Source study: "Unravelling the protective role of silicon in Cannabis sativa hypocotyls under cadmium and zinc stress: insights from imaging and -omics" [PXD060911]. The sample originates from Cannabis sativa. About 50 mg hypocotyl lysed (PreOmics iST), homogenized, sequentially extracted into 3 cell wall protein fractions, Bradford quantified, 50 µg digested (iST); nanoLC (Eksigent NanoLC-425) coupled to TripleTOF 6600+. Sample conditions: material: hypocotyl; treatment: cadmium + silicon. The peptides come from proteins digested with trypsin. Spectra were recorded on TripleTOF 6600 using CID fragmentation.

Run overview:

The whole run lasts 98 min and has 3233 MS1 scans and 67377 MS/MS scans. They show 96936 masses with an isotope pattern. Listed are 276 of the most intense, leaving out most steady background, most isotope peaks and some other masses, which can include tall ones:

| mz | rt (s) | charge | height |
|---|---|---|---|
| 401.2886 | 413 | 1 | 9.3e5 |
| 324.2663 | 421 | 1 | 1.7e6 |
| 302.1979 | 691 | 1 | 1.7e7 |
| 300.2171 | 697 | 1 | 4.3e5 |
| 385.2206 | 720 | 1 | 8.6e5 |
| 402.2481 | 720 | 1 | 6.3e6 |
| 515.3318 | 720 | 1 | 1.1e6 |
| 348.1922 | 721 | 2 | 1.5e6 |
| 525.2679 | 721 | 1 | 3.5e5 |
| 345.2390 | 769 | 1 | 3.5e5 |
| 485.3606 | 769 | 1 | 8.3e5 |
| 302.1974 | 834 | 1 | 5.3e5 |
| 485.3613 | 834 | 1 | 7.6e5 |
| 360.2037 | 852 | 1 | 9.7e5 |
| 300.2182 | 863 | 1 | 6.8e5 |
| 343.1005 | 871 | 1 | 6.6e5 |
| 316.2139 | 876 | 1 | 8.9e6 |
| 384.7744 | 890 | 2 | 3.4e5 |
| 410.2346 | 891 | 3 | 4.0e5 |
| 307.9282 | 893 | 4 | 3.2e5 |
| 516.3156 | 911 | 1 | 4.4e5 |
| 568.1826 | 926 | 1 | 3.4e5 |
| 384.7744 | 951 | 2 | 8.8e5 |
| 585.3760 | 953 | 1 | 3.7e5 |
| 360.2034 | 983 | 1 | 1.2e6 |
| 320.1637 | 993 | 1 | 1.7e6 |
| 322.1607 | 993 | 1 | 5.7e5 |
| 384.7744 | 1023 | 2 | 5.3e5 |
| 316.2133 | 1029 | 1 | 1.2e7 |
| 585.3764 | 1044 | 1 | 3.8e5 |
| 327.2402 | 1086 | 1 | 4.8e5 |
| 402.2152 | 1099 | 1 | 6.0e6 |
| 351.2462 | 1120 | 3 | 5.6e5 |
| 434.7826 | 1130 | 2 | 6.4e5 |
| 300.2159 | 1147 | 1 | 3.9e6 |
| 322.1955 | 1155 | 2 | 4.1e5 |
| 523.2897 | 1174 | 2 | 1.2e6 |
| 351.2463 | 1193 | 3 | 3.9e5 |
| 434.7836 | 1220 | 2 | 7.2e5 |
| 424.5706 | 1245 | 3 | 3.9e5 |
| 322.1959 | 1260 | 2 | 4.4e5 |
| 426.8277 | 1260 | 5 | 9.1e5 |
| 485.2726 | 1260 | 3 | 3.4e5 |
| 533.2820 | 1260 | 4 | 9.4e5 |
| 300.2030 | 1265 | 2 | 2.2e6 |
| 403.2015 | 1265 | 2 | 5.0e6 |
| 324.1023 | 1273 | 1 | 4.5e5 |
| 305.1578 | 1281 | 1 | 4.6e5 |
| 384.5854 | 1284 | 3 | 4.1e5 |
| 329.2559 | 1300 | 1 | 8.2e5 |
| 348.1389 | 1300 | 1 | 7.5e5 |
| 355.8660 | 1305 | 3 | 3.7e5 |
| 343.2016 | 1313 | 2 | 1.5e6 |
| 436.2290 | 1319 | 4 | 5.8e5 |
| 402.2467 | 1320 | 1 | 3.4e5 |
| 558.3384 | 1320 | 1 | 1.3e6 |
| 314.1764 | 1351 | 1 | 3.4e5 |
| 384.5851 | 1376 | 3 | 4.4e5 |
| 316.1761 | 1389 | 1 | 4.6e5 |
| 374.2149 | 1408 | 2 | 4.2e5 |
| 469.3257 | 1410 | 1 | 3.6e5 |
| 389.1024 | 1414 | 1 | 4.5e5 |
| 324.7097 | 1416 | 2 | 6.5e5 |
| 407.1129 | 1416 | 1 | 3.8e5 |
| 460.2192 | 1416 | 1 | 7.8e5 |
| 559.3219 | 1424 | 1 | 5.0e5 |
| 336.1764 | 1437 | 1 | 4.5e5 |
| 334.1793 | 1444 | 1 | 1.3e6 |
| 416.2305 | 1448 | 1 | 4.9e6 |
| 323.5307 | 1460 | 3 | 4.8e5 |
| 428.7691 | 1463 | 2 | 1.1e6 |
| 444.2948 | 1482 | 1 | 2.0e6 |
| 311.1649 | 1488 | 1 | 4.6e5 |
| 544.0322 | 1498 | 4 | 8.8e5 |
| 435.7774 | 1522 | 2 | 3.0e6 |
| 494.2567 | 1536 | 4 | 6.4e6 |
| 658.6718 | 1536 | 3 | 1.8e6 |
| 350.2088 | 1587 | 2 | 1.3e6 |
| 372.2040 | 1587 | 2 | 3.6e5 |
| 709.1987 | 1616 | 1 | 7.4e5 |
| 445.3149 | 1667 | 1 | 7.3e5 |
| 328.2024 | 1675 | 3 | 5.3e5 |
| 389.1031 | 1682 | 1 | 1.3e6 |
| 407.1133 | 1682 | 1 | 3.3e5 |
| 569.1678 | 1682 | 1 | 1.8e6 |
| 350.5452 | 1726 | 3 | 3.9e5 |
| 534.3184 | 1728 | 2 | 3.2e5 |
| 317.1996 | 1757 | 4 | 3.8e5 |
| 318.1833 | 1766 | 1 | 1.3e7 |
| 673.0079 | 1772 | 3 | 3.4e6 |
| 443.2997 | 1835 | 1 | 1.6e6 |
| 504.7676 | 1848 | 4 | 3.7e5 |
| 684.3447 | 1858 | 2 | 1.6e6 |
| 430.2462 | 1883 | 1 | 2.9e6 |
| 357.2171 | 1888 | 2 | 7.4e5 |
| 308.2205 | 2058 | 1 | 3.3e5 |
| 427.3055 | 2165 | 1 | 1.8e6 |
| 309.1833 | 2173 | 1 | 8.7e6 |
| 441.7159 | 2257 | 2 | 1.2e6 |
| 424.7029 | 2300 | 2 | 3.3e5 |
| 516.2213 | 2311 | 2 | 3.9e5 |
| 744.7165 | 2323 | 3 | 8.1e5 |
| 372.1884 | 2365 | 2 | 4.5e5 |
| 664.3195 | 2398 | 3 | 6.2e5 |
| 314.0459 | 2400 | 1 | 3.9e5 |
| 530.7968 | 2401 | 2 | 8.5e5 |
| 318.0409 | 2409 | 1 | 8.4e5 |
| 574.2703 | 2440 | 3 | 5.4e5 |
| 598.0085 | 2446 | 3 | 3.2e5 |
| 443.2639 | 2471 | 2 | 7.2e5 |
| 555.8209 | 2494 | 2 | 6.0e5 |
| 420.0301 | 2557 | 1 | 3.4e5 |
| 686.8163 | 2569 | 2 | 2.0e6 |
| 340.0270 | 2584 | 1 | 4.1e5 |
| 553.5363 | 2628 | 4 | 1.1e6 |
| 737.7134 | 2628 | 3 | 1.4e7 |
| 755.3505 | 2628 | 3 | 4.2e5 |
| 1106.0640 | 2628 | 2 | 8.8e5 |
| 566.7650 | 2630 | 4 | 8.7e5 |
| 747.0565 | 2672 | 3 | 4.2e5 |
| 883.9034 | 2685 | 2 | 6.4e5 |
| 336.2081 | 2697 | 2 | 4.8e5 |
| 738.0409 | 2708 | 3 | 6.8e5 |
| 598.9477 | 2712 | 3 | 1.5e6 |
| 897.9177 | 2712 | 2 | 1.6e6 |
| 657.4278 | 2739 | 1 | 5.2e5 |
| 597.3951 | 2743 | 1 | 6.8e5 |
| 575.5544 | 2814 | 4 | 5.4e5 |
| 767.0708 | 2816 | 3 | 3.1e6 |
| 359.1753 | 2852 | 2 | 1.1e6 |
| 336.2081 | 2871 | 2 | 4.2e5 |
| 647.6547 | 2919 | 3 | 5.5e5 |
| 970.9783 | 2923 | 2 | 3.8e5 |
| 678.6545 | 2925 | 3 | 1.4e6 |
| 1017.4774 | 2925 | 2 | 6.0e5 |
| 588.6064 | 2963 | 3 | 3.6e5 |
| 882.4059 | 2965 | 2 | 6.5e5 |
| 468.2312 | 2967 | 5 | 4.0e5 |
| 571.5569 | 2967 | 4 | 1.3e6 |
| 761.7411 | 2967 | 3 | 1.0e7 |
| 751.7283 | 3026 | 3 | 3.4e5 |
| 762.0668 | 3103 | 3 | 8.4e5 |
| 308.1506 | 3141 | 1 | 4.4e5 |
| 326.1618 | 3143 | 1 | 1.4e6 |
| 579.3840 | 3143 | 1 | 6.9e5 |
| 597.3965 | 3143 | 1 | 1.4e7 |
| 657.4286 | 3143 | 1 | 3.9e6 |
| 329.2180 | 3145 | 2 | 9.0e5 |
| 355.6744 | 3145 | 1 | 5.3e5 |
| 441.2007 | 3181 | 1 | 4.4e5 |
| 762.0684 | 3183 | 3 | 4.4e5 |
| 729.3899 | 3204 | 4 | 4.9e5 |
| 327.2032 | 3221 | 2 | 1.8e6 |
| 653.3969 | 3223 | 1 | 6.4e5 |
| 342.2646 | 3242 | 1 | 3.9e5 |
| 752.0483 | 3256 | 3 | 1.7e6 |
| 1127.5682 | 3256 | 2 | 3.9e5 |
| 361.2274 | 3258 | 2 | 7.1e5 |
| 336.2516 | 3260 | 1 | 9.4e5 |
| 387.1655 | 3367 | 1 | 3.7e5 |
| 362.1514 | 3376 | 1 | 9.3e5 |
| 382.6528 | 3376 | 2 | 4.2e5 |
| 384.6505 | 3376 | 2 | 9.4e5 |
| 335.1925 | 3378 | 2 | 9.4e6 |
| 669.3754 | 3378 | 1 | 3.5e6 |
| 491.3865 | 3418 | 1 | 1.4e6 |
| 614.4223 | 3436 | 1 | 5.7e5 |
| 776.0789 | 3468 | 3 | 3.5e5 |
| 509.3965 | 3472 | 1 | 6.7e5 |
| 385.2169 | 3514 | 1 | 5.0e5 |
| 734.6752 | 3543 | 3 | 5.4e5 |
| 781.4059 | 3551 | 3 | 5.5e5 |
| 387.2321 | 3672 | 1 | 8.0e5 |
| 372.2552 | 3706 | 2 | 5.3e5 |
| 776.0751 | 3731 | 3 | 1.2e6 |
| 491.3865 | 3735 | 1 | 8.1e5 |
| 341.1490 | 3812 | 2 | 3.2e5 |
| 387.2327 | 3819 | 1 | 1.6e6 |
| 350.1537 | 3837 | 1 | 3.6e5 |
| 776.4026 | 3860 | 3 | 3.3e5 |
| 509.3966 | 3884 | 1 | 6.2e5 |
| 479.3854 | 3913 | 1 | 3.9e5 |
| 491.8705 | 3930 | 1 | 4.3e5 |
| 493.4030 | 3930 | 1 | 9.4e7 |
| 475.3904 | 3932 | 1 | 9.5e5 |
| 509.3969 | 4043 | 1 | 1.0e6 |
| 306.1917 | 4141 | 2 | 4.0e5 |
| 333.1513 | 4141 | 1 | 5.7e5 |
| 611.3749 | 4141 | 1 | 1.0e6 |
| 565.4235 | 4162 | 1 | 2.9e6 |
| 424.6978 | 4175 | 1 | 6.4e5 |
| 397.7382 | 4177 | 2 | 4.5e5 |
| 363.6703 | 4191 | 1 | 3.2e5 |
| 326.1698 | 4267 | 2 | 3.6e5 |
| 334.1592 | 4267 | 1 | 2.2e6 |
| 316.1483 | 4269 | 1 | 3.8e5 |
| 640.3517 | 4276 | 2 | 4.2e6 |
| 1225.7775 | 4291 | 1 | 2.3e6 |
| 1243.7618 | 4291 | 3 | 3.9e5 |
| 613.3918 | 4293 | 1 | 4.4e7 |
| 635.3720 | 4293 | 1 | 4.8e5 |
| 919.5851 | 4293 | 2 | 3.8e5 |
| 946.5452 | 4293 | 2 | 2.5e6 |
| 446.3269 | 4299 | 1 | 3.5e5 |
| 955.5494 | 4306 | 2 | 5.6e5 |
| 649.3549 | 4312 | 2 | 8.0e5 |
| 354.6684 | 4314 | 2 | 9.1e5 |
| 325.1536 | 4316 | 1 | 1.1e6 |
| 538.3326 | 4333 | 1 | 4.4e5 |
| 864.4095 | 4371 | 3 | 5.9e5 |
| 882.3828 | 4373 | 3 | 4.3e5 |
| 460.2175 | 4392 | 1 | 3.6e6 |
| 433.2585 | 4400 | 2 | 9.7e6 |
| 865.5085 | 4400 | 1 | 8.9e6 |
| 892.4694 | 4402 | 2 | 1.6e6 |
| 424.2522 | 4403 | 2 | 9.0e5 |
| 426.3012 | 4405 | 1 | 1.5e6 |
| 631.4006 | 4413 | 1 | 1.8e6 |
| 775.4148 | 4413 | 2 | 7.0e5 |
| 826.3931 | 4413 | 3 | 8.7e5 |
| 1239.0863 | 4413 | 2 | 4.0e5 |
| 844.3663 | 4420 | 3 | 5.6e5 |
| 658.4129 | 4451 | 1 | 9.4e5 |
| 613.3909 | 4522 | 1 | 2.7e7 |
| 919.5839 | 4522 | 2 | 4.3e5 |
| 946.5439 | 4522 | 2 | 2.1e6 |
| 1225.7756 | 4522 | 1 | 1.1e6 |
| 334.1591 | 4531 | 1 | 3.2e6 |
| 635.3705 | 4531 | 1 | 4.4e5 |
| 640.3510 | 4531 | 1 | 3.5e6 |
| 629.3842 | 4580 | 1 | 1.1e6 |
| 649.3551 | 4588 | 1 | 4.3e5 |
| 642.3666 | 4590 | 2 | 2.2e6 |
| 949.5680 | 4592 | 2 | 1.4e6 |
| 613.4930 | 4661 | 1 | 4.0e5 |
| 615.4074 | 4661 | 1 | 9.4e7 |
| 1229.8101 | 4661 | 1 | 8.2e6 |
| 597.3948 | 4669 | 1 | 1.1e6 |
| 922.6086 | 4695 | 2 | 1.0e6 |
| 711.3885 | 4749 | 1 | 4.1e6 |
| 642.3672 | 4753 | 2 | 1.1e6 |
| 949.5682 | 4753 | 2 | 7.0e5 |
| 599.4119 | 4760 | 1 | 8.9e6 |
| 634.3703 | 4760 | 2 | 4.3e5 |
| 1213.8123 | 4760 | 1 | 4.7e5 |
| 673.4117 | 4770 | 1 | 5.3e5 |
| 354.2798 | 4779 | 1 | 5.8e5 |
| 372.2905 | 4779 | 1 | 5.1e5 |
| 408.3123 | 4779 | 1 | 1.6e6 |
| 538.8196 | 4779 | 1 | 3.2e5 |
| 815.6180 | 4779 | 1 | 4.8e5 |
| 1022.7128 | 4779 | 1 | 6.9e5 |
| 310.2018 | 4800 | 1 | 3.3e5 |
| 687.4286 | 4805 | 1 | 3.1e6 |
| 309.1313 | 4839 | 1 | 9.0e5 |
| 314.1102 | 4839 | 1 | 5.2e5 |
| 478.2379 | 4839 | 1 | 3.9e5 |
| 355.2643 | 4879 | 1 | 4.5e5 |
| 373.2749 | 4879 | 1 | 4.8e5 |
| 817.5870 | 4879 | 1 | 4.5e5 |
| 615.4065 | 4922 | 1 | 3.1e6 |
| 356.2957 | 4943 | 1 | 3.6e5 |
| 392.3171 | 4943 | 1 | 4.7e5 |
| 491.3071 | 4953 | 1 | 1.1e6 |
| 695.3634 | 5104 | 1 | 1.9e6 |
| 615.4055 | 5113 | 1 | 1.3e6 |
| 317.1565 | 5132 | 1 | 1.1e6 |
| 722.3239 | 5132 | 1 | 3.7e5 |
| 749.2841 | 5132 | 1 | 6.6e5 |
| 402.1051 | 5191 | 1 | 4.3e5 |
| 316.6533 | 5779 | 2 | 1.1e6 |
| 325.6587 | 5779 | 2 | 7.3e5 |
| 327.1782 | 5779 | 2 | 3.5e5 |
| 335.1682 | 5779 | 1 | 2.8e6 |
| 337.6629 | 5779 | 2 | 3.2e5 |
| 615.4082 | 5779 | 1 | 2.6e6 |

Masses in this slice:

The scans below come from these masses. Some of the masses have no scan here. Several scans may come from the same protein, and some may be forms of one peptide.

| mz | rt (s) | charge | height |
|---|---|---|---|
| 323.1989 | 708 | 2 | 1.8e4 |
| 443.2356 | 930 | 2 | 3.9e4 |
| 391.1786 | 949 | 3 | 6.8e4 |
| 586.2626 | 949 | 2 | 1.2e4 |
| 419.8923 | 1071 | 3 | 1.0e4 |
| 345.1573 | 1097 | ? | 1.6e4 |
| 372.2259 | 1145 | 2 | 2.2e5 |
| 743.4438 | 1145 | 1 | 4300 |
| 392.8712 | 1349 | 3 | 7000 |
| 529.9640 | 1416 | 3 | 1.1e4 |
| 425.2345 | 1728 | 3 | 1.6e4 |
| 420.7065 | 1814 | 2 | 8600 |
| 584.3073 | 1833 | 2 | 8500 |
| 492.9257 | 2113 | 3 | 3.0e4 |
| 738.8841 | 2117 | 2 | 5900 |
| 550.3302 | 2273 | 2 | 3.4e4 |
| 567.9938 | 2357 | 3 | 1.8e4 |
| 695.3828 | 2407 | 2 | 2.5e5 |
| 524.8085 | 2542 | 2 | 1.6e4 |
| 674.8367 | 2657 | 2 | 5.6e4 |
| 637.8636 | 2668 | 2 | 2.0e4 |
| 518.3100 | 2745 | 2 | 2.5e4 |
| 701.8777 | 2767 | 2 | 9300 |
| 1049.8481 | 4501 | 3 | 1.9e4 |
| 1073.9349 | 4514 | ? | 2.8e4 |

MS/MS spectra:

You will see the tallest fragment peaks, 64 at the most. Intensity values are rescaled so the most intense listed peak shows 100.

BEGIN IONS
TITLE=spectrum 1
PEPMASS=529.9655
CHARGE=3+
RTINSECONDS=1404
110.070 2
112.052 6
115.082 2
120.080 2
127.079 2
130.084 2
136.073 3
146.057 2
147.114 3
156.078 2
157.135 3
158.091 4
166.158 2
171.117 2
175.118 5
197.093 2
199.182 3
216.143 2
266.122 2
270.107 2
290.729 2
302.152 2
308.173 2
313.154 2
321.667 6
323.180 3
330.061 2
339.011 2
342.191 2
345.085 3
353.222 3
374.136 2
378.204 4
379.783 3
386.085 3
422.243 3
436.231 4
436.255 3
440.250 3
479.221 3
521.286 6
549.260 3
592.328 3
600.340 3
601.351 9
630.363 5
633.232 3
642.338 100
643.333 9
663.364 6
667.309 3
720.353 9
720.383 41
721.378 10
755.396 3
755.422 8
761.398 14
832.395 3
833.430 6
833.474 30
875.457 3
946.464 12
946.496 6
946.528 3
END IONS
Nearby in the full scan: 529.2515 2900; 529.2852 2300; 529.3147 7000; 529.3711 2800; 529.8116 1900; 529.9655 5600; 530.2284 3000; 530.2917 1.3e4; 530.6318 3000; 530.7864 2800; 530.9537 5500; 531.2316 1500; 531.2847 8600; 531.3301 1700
Matched peaks: immonium H = 110.07; y1-NH3 = 158.09; y1 = 175.12; b3 = 308.17; y6-NH3 2+ = 313.15; y6 2+ = 321.67; b8-H2O 2+ = 323.18; b6 = 521.29; b7 = 592.33; y6 = 642.34; b8 = 663.36; b9 = 720.38; y7 = 755.42; b10 = 833.47
Candidates:
#1 IGHAAAAAGILPNNAAR | 0.99
Protein: Protein SIEVE ELEMENT OCCLUSION B (G4B88_006299, A0A7J6IBD9)

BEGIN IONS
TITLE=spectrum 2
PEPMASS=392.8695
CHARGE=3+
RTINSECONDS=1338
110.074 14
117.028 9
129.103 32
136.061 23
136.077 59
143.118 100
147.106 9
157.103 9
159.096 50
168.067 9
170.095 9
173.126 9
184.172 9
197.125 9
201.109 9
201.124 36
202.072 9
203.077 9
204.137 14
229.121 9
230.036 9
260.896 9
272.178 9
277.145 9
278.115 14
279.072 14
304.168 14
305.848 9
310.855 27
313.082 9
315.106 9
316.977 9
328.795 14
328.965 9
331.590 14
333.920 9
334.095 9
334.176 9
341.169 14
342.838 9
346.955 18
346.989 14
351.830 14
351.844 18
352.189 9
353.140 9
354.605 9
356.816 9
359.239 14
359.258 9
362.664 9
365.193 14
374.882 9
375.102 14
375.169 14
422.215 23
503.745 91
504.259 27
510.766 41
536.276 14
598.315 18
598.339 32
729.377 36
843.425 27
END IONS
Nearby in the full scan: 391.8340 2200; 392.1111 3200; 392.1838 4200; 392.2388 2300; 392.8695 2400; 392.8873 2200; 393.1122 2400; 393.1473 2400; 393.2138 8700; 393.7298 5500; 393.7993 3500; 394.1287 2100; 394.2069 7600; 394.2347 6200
Matched peaks: immonium H = 110.07; y1-H2O = 129.10; immonium Y = 136.08; a2 = 143.12; y2 = 204.14; b3 = 334.18; y7 2+ = 365.19; y8 2+ = 422.22; y9 2+ = 503.75; y6 = 598.34; y7 = 729.38; y8 = 843.43
Candidates:
#1 GIYNMSHGIGK | 0.95
Protein: COX VIIa-like protein (F8388_024234, A0A7J6DT55)

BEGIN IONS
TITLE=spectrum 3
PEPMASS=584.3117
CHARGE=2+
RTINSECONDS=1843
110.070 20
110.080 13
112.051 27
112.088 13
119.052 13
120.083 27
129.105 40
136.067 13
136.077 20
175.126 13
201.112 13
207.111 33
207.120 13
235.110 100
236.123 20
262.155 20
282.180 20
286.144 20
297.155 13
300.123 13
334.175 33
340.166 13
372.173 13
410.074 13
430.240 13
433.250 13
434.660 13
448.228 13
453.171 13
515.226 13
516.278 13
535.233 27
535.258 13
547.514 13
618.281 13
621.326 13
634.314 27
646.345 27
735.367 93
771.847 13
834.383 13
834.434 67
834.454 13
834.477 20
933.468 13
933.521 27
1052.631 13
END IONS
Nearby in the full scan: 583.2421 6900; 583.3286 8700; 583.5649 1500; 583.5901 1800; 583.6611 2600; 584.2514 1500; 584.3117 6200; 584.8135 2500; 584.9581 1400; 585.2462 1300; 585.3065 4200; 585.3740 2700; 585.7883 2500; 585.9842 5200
Matched peaks: immonium R-NH3 = 112.09; immonium F = 120.08; a2 = 207.11; b2 = 235.11; y2 = 262.16; b3 = 334.18; b4 = 433.25; b5-H2O = 516.28; y5 = 535.26; y6 = 634.31; y7 = 735.37; y8 = 834.43; y9 = 933.52
Candidates:
#1 SFVVTVSADSR | 0.98
Protein: Subtilisin-like protease SBT1.6 (LOC115704673, A0A803NFB2)

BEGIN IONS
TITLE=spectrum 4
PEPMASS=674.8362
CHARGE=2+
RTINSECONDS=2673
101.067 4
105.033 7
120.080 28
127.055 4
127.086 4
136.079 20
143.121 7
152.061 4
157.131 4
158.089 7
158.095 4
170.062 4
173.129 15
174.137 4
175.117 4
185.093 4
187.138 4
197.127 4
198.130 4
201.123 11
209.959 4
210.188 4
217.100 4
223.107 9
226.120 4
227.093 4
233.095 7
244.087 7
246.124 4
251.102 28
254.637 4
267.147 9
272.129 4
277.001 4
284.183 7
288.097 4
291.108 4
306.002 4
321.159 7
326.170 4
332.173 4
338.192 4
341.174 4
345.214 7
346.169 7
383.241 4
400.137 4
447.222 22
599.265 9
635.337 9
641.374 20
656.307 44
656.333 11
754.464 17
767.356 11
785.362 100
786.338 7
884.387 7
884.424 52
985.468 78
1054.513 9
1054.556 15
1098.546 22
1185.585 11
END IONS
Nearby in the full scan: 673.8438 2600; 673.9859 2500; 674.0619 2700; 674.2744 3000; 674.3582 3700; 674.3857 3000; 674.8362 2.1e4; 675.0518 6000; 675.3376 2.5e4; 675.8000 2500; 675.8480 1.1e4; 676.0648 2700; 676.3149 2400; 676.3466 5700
Matched peaks: immonium F = 120.08; immonium Y = 136.08; y1-NH3 = 158.10; int(SI-CO) = 173.13; y1 = 175.12; int(SI) = 201.12; a2 = 223.11; b2-H2O = 233.10; b2 = 251.10; y2-NH3 = 321.16; b3-H2O = 346.17; b4-H2O = 447.22; y5 = 656.31; y6-H2O = 767.36; y6 = 785.36; y7 = 884.42; y8 = 985.47; y9 = 1098.55; y10 = 1185.59
Candidates:
#1 YSITVEGFNYR | 0.99
Protein: Extensin domain-containing protein (F8388_019921, A0A7J6H4R0)

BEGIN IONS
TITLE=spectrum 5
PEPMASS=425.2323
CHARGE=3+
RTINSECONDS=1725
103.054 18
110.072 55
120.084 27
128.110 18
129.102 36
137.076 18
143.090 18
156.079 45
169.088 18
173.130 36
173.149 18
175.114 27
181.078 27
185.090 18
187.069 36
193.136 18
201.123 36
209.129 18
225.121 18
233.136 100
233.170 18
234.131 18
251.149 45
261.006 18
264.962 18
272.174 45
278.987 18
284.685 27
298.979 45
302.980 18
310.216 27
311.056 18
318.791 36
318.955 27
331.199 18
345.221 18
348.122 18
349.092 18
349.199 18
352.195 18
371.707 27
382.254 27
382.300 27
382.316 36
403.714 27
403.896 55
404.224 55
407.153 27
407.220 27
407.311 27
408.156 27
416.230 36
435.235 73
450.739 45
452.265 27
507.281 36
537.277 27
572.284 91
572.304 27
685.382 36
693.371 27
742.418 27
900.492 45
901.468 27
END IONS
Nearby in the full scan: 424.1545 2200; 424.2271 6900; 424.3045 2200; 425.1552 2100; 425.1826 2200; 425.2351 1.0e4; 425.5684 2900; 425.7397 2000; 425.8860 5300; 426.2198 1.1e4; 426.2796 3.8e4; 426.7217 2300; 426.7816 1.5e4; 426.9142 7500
Matched peaks: immonium H = 110.07; a2 = 233.14; y2 = 272.17; b3-CH4SO = 310.22; y6 2+ = 371.71; parent-CH4SO 3+ = 403.90; y7 2+ = 407.22; y3 = 435.24; y8 2+ = 450.74; y9 2+ = 507.28; y4 = 572.28; y5 = 685.38
Candidates:
#1 M[Oxidation]LISAGIHYPR | 0.99
Protein: Beta-galactosidase (F8388_003784, A0A7J6DUW7)

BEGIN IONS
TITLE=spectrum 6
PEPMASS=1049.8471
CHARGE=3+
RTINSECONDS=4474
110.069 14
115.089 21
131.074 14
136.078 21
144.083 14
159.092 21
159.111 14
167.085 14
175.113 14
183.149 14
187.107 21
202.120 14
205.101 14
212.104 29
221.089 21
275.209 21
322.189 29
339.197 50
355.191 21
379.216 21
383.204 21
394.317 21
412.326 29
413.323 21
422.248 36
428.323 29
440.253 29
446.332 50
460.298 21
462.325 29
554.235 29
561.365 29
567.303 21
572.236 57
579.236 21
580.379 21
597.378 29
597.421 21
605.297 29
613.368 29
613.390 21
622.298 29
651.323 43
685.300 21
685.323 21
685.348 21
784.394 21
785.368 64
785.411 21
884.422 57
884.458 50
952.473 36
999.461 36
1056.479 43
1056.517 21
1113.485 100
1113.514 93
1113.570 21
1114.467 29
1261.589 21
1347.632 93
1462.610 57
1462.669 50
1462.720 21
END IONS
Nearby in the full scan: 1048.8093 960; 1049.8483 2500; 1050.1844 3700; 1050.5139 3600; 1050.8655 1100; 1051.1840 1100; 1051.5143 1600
Matched peaks: immonium Y = 136.08; immonium W = 159.09; a2 = 159.11; b2 = 187.11; y2 = 322.19; y3 = 379.22; y5 = 622.30; b7 = 685.35; y6 = 785.37; y7 = 884.46; b10-H2O = 952.47; y8 = 999.46; y9 = 1056.48; y10 = 1113.51; y12 = 1347.63; y13 = 1462.61
Candidates:
#1 VSVPSQSGDLPLQTLYDSFGGDVYGWGFR | 0.90
Protein: DUF642 domain-containing protein (A0AB40E9M6)

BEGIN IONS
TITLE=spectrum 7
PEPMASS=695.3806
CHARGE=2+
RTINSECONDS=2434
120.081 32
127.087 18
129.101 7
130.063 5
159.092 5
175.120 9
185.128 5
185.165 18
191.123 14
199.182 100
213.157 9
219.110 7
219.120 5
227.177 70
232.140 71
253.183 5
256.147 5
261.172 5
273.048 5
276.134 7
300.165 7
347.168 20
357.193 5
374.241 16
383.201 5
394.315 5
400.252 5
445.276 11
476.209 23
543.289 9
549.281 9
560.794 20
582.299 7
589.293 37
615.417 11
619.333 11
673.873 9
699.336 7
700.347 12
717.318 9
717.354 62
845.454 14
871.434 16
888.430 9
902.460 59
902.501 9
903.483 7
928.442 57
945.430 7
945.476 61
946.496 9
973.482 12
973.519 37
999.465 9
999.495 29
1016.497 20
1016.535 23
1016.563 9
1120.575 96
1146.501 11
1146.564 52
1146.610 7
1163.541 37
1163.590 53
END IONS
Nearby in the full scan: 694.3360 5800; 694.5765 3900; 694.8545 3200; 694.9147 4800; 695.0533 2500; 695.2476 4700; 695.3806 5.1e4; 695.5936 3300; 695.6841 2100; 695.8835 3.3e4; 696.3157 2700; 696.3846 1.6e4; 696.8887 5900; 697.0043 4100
Matched peaks: nothing assigned
Candidates: not identified

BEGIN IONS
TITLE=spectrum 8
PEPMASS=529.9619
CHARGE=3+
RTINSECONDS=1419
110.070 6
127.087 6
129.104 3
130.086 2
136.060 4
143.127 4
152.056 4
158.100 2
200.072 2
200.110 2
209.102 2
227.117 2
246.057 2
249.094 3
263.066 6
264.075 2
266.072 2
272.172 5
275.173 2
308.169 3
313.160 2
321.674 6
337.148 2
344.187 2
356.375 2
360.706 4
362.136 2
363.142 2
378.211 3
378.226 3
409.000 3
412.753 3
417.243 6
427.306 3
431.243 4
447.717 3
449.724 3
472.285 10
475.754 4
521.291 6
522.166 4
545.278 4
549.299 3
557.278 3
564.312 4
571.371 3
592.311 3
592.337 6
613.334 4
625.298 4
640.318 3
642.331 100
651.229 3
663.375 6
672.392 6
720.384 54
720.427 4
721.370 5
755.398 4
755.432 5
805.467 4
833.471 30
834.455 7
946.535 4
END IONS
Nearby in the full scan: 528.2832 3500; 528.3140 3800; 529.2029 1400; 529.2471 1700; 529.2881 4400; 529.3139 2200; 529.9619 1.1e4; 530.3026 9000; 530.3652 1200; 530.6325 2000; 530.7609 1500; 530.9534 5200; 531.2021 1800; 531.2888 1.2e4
The same precursor as scan 1 and at about the same time. Recurring here: that scan's b3, b6, b9, b10, y6 and y6 2+.
Matched peaks: immonium H = 110.07; int(HA) = 209.10; b3 = 308.17; y6-NH3 2+ = 313.16; y6 2+ = 321.67; y7 2+ = 378.21; b10 2+ = 417.24; y4 = 431.24; b6 = 521.29; y5 = 545.28; b7 = 592.31; y6-NH3 = 625.30; y6 = 642.33; b9 = 720.38; a10 = 805.47; b10 = 833.47; b11 = 946.54
Candidates:
#1 IGHAAAAAGILPNNAAR | 0.99
Protein: Protein SIEVE ELEMENT OCCLUSION B (G4B88_006299, A0A7J6IBD9)

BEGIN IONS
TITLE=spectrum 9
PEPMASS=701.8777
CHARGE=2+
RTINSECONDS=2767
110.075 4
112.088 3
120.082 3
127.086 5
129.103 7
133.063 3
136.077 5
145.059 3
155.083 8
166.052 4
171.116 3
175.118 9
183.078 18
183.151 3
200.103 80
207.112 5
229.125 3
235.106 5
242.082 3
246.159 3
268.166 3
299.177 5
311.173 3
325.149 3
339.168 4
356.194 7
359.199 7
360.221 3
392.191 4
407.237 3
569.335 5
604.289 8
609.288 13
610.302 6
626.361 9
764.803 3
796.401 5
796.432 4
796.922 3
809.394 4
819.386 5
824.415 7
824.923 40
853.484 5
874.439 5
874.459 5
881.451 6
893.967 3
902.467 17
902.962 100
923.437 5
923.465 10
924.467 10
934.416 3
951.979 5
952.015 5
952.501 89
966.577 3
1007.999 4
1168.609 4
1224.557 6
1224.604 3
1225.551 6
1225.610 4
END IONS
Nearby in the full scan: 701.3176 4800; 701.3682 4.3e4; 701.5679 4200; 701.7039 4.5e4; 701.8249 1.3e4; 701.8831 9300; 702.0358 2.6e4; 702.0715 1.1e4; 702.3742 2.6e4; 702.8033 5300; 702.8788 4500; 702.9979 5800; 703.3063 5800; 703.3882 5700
Matched peaks: immonium R-NH3 = 112.09; immonium F = 120.08; y1 = 175.12; a2 = 207.11; b2 = 235.11; y3 = 359.20; y5 = 569.34; y6 = 626.36; y8 = 853.48; y9 = 966.58; y11 = 1168.61
Candidates:
#1 SFSDLNLGPIPSR | 0.90
Protein: Subtilisin-like protease SBT1.6 (LOC115704673, A0A803NFB2)

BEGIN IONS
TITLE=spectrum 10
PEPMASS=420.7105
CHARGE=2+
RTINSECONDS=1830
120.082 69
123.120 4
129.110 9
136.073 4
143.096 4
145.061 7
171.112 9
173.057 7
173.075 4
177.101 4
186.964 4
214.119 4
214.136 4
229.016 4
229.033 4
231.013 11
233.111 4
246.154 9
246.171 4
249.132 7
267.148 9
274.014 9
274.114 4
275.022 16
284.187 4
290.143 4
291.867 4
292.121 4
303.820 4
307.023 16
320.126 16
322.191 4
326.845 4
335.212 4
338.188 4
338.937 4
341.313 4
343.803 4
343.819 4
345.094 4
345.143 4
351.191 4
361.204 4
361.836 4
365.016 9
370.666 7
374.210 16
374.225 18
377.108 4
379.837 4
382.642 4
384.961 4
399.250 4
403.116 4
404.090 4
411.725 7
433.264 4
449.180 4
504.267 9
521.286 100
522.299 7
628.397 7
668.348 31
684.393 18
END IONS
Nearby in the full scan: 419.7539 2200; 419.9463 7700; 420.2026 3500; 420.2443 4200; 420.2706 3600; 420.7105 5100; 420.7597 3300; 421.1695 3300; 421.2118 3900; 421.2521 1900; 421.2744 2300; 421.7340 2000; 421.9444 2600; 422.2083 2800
Matched peaks: nothing assigned
Candidates: unknown

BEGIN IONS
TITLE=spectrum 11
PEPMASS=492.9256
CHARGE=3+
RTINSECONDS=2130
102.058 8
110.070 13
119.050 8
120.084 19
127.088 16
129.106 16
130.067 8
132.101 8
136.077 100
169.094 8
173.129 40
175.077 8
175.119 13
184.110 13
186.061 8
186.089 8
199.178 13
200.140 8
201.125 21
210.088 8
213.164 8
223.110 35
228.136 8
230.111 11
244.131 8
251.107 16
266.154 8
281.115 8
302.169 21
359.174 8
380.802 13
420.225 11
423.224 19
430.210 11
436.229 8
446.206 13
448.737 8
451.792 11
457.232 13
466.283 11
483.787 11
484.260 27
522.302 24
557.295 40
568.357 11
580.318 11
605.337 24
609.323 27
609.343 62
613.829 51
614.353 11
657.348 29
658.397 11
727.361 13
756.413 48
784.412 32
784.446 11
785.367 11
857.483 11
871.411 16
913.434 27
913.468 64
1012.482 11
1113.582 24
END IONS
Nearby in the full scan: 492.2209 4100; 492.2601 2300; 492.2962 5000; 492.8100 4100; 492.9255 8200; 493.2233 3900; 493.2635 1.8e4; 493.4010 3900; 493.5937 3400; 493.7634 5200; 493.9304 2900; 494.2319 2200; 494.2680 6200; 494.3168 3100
Against scan 4, this peptide measures about 128.10 Da heavier. Shared peaks include that scan's b2. Moved by the same mass: that scan's y5 to 784.41 (y6 here), y6 to 913.47 (y7 here), y8 to 1113.58 (y9 here).
Matched peaks: immonium F = 120.08; immonium Y = 136.08; a2 = 223.11; b2 = 251.11; y7 2+ = 457.23; y3 = 466.28; y9 2+ = 557.30; y4 = 580.32; y10 2+ = 613.83; y11 2+ = 657.35; y6 = 784.41; y7 = 913.47; y9 = 1113.58
Candidates:
#1 YSITVEGFNYRK | 0.99
Protein: Extensin domain-containing protein (F8388_019921, A0A7J6H4R0)

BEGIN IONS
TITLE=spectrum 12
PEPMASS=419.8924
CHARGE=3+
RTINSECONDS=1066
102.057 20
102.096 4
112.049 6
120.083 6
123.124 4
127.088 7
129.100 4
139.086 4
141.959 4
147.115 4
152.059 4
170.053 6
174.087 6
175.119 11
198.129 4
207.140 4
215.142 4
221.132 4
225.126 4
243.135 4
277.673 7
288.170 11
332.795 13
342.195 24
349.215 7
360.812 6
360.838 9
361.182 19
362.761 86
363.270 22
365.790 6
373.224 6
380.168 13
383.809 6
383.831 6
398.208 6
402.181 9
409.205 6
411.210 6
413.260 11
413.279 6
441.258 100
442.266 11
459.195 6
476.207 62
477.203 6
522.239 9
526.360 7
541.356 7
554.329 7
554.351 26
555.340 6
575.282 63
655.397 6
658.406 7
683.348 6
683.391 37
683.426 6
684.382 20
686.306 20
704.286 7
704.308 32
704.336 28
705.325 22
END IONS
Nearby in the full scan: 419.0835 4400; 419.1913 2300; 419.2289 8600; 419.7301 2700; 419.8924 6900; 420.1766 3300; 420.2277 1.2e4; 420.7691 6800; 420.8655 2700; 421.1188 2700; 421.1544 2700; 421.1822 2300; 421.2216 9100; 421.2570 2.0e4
Matched peaks: y1 = 175.12; b4 2+ = 221.13; int(LE) = 243.14; b5 2+ = 277.67; b6 2+ = 342.20; y3 = 361.18; y7 2+ = 409.21; a4 = 413.26; b4 = 441.26; y4 = 476.21; b5 = 554.35; y5 = 575.28; b6 = 683.39; y6-H2O = 686.31; y6 = 704.31
Candidates:
#1 RGQVLEVDGER | 0.99
Protein: Vacuolar proton pump subunit B (G4B88_004191, A0A7J6EZL7)

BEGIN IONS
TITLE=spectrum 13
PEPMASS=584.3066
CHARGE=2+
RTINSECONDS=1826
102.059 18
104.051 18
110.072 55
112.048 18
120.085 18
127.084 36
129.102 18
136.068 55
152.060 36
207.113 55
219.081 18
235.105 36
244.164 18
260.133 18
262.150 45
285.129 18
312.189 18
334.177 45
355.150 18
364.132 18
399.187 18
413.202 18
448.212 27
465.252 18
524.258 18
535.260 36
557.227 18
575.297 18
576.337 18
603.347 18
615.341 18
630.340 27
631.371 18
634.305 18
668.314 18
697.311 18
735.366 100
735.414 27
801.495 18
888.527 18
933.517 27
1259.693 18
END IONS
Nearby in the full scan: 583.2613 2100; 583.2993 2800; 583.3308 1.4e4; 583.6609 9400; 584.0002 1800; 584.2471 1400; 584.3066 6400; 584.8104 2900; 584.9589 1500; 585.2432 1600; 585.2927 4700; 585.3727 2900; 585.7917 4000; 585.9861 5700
The same precursor as scan 3 and at about the same time. The peaks in common include that scan's b2, b3, y2, y6, y7 and y9.
Matched peaks: a2 = 207.11; b2 = 235.11; y2 = 262.15; b3 = 334.18; y4 = 448.21; parent-H2O 2+ = 575.30; b6-H2O = 615.34; y6 = 634.31; y7 = 735.37; y9 = 933.52
Candidates:
#1 SFVVTVSADSR | 0.98
Protein: Subtilisin-like protease SBT1.6 (LOC115704673, A0A803NFB2)

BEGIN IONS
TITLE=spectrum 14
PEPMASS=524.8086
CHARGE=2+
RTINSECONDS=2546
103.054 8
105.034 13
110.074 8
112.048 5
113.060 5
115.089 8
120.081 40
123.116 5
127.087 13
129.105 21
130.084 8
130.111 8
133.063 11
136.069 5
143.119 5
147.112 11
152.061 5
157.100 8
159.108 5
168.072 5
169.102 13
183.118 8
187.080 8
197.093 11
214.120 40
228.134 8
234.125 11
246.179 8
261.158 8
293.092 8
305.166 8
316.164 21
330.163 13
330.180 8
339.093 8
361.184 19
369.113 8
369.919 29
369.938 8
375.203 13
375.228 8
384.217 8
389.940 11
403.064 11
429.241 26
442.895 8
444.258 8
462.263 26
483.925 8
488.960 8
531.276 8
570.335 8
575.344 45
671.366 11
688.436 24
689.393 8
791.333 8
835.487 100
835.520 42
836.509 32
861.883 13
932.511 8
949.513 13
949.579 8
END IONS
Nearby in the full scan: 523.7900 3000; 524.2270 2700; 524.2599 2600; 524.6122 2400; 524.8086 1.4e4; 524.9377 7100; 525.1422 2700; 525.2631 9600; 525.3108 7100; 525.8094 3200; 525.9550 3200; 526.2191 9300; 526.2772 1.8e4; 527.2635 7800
Matched peaks: immonium F = 120.08; y1-H2O = 129.11; y1-NH3 = 130.08; y1 = 147.11; b2-NH3 = 197.09; b2 = 214.12; y2 = 246.18; b3 = 361.18; int(NFL) = 375.20; y3 = 375.23; y4 = 462.26; b5-NH3 = 570.34; y5 = 575.34; y6 = 688.44; y7 = 835.49; y8-NH3 = 932.51
Candidates:
#1 VNFLLSEVK | 0.99
Protein: Lysine--tRNA ligase (G4B88_006983, A0A7J6FQU2)

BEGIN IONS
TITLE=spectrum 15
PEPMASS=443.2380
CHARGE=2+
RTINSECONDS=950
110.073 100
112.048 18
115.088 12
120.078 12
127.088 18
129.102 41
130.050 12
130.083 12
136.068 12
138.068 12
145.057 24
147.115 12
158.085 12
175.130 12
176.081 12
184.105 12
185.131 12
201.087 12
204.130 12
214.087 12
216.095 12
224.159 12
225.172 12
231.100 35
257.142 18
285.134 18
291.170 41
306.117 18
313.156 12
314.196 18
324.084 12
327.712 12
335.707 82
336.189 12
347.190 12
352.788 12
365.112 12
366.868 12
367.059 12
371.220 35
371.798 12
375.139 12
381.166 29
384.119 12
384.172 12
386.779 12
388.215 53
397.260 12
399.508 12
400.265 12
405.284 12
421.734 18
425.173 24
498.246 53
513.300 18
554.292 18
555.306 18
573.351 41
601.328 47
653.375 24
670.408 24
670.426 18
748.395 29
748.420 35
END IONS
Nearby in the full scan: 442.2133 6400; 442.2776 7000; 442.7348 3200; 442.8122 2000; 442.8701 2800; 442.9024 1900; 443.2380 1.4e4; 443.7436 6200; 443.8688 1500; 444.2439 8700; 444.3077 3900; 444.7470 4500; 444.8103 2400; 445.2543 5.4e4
Matched peaks: immonium H = 110.07; immonium F = 120.08; y1-H2O = 129.10; y1 = 147.12; a2 = 257.14; b2 = 285.13; y3 = 291.17; b3-H2O = 381.17; y4 = 388.22; b4 = 498.25; y6 = 601.33; y7 = 748.40
Candidates:
#1 HFNVPSGK | 0.95
Protein: DUF642 domain-containing protein (A0AB40E9M6)

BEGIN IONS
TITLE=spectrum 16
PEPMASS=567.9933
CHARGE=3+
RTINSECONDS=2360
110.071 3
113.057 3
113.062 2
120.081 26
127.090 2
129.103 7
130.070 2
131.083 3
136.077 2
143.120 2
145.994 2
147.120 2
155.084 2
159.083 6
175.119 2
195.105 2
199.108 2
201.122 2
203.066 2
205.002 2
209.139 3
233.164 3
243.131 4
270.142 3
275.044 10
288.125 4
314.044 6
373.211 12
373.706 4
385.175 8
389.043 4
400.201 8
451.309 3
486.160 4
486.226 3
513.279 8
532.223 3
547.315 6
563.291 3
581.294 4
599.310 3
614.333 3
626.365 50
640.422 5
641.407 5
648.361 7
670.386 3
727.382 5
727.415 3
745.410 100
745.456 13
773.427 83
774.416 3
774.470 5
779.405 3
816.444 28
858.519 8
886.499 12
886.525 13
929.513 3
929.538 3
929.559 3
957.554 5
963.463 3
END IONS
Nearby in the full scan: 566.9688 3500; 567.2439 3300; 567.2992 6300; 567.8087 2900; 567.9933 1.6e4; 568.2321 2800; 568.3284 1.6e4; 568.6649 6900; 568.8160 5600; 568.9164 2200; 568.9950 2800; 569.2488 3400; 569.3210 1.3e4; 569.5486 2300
Matched peaks: immonium F = 120.08; y1-H2O = 129.10; b2 2+ = 136.08; int(PT) = 199.11; y7 2+ = 373.21; int(PTGE) = 385.18; b3 = 400.20; b4 = 513.28; y5 = 547.32; int(PTGETI) = 599.31; b5 = 626.37; y6 = 648.36; y7 = 745.41; b6 = 773.43; y8 = 816.44; a7 = 858.52; b7 = 886.53; y9 = 929.54; a8 = 929.56; b8 = 957.55
Candidates:
#1 RNEIIFIAPTGETIK | 0.99
Protein: MBD domain-containing protein (G4B88_020541, A0A7J6FWS8)

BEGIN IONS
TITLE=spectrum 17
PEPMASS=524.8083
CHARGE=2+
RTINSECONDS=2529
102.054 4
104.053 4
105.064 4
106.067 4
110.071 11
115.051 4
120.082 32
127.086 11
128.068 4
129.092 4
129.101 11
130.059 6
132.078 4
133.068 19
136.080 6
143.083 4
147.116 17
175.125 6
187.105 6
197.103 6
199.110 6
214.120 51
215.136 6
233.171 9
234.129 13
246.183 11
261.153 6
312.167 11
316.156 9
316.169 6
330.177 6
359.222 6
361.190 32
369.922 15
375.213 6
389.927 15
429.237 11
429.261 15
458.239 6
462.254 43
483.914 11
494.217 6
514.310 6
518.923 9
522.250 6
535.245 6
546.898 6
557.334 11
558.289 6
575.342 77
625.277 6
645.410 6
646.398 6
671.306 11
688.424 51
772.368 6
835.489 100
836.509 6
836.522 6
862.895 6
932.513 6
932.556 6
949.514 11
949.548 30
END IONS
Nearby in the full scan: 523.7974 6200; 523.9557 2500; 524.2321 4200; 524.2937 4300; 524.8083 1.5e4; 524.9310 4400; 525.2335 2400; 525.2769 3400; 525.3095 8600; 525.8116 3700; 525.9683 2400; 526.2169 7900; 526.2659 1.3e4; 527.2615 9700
Same precursor as scan 14 and at about the same time. Shared peaks include that scan's b2, b3, y2, y4, y5, y6 and y7.
Matched peaks: immonium E = 102.05; immonium F = 120.08; b2 = 214.12; y2 = 246.18; b3 = 361.19; int(LSEV) = 429.24; y4 = 462.25; y5-H2O = 557.33; y5 = 575.34; y6 = 688.42; y7 = 835.49; y8-NH3 = 932.51; y8 = 949.55
Candidates:
#1 VNFLLSEVK | 0.99
Protein: Lysine--tRNA ligase (G4B88_006983, A0A7J6FQU2)

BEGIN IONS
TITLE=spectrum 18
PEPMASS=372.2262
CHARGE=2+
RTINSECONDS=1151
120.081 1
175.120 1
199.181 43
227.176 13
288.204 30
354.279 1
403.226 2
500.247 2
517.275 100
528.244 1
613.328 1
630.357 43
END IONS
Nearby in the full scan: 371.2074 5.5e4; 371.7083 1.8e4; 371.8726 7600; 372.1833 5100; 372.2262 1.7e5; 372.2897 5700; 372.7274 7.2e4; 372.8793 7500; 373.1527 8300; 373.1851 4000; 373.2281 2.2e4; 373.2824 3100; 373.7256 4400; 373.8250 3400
Matched peaks: y1 = 175.12; a2 = 199.18; b2 = 227.18; y2 = 288.20; y5-NH3 = 500.25; y5 = 517.28; y6-NH3 = 613.33; y6 = 630.36
Candidates:
#1 ILGGDLR | 0.85
Protein: 5'-deoxynucleotidase (F8388_019487, A0A7J6EEC8)

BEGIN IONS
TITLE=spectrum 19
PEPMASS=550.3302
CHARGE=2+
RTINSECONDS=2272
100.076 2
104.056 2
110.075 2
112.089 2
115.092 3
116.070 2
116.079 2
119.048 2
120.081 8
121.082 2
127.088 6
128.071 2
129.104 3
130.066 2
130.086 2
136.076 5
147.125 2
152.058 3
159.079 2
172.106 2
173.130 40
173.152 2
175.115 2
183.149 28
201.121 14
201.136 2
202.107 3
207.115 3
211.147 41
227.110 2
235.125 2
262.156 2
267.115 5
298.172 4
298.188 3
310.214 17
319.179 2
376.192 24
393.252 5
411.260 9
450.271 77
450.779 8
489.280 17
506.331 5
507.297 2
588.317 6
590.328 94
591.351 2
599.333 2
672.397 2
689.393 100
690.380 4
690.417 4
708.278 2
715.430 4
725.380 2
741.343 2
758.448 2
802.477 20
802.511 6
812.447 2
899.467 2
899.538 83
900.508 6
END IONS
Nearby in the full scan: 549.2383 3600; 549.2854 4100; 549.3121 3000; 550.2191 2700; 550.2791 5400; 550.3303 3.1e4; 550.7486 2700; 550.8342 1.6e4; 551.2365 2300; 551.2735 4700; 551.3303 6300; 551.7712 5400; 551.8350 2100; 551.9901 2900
Matched peaks: immonium R-NH3 = 112.09; a2 = 173.13; b2 = 201.12; y2 = 262.16; b3 = 298.17; int(PLV) = 310.21; y3 = 319.18; y4 = 376.19; b4-H2O = 393.25; b4 = 411.26; y9 2+ = 450.27; y5 = 489.28; y6 = 590.33; y7 = 689.39; y8 = 802.48; y9 = 899.54
Candidates:
#1 SLPLVTIGGSR | 0.99
Protein: Monocopper oxidase-like protein SKS1 (A0A803NVS3)

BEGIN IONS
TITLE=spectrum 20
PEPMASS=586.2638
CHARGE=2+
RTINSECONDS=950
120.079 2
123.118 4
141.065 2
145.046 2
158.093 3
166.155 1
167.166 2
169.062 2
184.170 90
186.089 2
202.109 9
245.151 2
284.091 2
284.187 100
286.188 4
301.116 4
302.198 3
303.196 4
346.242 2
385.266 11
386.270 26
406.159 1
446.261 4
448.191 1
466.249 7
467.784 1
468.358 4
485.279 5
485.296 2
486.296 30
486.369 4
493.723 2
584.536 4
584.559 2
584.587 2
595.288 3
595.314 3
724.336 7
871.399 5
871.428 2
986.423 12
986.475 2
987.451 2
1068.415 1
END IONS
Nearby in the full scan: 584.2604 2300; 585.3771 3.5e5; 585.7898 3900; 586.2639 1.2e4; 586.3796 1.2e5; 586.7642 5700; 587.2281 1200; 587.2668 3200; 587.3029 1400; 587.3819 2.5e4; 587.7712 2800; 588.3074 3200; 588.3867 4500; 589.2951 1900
Matched peaks: immonium F = 120.08; a2 = 158.09; b2-NH3 = 169.06; b2 = 186.09; b3-NH3 = 284.09; b3 = 301.12; b4 = 448.19; y4 = 466.25; y8 2+ = 493.72; y5 = 595.29; y6 = 724.34; y7 = 871.40; y8 = 986.42
Candidates:
#1 NADFEEGPHR | 0.90
Protein: DUF642 domain-containing protein (A0AB40E9M6)

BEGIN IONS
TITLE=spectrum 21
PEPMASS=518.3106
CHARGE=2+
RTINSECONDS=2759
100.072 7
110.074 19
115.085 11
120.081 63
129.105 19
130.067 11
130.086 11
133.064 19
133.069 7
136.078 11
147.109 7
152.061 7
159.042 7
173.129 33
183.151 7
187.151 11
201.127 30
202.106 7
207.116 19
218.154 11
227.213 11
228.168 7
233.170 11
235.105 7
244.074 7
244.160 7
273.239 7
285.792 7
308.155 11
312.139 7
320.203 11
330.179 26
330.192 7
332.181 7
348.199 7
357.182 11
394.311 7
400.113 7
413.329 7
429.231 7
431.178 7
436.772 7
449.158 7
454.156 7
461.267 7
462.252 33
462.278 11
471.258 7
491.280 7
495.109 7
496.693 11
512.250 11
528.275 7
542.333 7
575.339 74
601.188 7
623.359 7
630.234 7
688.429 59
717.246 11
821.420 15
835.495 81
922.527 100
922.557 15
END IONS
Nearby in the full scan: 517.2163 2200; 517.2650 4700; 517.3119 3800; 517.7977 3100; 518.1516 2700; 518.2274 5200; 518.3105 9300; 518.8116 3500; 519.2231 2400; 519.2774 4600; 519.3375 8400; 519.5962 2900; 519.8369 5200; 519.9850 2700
Matched peaks: immonium F = 120.08; y1-NH3 = 130.09; a2 = 173.13; b2 = 201.13; a3 = 320.20; b3-H2O = 330.18; b4 = 461.27; y4 = 462.25; y5 = 575.34; y6 = 688.43; y7 = 835.50; y8 = 922.53
Candidates:
#1 ISFLLSEVK | 0.98
Protein: a variant or close relative of Lysine--tRNA ligase (G4B88_006983, A0A7J6FQU2)

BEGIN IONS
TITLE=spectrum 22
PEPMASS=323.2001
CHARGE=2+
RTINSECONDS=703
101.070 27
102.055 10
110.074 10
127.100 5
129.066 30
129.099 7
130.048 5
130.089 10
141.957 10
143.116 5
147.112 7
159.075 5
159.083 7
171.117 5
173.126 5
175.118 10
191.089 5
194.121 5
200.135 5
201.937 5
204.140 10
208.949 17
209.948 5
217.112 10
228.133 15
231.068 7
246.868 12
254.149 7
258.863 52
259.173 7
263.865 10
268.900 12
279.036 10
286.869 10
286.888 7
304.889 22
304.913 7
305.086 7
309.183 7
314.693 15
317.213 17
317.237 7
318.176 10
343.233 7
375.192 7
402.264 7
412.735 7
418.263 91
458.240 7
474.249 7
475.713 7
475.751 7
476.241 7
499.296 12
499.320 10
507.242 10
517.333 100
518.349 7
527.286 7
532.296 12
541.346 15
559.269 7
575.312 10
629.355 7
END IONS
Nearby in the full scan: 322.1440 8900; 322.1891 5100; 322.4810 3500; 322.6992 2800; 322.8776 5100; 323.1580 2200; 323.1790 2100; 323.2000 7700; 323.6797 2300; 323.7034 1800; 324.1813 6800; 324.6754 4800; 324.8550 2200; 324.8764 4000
Matched peaks: a2 = 101.07; b2 = 129.07; y1-NH3 = 130.09; y1 = 147.11; b3 = 228.13; y5 2+ = 259.17; y3 = 317.21; y4 = 418.26; b6 = 499.30; y5-H2O = 499.32; y5 = 517.33
Candidates:
#1 GAVTAVK | 0.70
Protein: Uncharacterized protein (G4B88_000475, A0A7J6EMN3), if the peptide is right

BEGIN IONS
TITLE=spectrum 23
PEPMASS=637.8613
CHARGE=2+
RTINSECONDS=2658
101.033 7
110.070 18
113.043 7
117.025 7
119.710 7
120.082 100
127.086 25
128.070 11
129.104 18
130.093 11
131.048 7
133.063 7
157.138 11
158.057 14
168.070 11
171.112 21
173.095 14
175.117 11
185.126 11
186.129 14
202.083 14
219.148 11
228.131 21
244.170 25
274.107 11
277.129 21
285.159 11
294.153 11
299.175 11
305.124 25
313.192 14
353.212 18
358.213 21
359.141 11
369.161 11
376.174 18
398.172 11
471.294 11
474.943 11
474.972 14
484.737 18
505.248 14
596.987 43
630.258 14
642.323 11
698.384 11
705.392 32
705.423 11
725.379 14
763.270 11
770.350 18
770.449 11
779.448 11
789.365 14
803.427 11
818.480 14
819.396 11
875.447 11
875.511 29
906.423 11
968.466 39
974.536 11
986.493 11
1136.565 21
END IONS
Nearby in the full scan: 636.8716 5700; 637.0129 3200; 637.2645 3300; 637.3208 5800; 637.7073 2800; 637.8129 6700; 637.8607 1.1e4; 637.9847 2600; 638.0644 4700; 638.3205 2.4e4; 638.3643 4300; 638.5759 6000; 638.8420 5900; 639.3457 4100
Matched peaks: immonium F = 120.08; y1-H2O = 129.10; b2 = 173.10; y2 = 244.17; int(LNG) = 285.16; y3 = 358.21; y4 = 471.29; y6 = 705.39; y7 = 818.48; y8 = 875.51
Candidates:
#1 ATLNGISFLNPK | 0.90
Protein: Monocopper oxidase-like protein SKS1 (A0A803NVS3)

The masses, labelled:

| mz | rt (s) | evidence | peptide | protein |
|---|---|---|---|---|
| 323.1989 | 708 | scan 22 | GAVTAVK (uncertain) | Uncharacterized protein (A0A7J6EMN3), if the peptide is right |
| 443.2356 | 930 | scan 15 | HFNVPSGK | DUF642 domain-containing protein (A0AB40E9M6) |
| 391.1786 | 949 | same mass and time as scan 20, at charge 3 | NADFEEGPHR | DUF642 domain-containing protein (A0AB40E9M6) |
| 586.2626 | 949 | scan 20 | NADFEEGPHR | DUF642 domain-containing protein (A0AB40E9M6) |
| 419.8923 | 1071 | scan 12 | RGQVLEVDGER | Vacuolar proton pump subunit B (A0A7J6EZL7) |
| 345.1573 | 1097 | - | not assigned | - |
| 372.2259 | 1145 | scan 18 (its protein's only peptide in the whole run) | ILGGDLR | 5'-deoxynucleotidase (A0A7J6EEC8) (rests on one peptide) |
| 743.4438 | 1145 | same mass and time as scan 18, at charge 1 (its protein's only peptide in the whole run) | ILGGDLR | 5'-deoxynucleotidase (A0A7J6EEC8) (rests on one peptide) |
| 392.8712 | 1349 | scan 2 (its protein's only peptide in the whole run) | GIYNMSHGIGK | COX VIIa-like protein (A0A7J6DT55) (rests on one peptide) |
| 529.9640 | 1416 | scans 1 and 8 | IGHAAAAAGILPNNAAR | Protein SIEVE ELEMENT OCCLUSION B (A0A7J6IBD9) |
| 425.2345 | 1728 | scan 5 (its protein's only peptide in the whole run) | M[Oxidation]LISAGIHYPR | Beta-galactosidase (A0A7J6DUW7) (rests on one peptide) |
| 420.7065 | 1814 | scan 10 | not assigned | - |
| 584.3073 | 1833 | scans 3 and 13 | SFVVTVSADSR | Subtilisin-like protease SBT1.6 (A0A803NFB2) |
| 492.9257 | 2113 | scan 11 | YSITVEGFNYRK | Extensin domain-containing protein (A0A7J6H4R0) |
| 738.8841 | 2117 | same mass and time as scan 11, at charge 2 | YSITVEGFNYRK | Extensin domain-containing protein (A0A7J6H4R0) |
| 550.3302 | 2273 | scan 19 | SLPLVTIGGSR | Monocopper oxidase-like protein SKS1 (A0A803NVS3) |
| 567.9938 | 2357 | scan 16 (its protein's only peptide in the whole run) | RNEIIFIAPTGETIK | MBD domain-containing protein (A0A7J6FWS8) (rests on one peptide) |
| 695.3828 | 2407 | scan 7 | not assigned | - |
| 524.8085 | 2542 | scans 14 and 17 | VNFLLSEVK | Lysine--tRNA ligase (A0A7J6FQU2) |
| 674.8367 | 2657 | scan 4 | YSITVEGFNYR | Extensin domain-containing protein (A0A7J6H4R0) |
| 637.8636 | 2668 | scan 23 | ATLNGISFLNPK | Monocopper oxidase-like protein SKS1 (A0A803NVS3) |
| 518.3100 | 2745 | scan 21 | ISFLLSEVK | a variant or close relative of Lysine--tRNA ligase (A0A7J6FQU2) |
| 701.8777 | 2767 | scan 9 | SFSDLNLGPIPSR | Subtilisin-like protease SBT1.6 (A0A803NFB2) |
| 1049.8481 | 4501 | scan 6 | VSVPSQSGDLPLQTLYDSFGGDVYGWGFR | DUF642 domain-containing protein (A0AB40E9M6) |
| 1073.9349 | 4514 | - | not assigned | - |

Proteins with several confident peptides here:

- Scans 3, 9 and 13: 2 peptides of Subtilisin-like protease SBT1.6 (LOC115704673, A0A803NFB2). These scans cover residues 165-177 and 747-757 of its 792 residues.
- Scans 4 and 11: 2 peptides of Extensin domain-containing protein (F8388_019921, A0A7J6H4R0). These scans cover residues 585-596 of its 1348 residues.
- Scans 6, 15 and 20: 3 peptides of DUF642 domain-containing protein (A0AB40E9M6). These scans cover residues 126-154, 200-209 and 248-255 of its 367 residues.
- Scans 14, 17 and 21: 2 peptides of Lysine--tRNA ligase (G4B88_006983, A0A7J6FQU2) or of its close relatives.
- Scans 19 and 23: 2 peptides of Monocopper oxidase-like protein SKS1 (A0A803NVS3). These scans cover residues 378-388 and 390-401 of its 686 residues.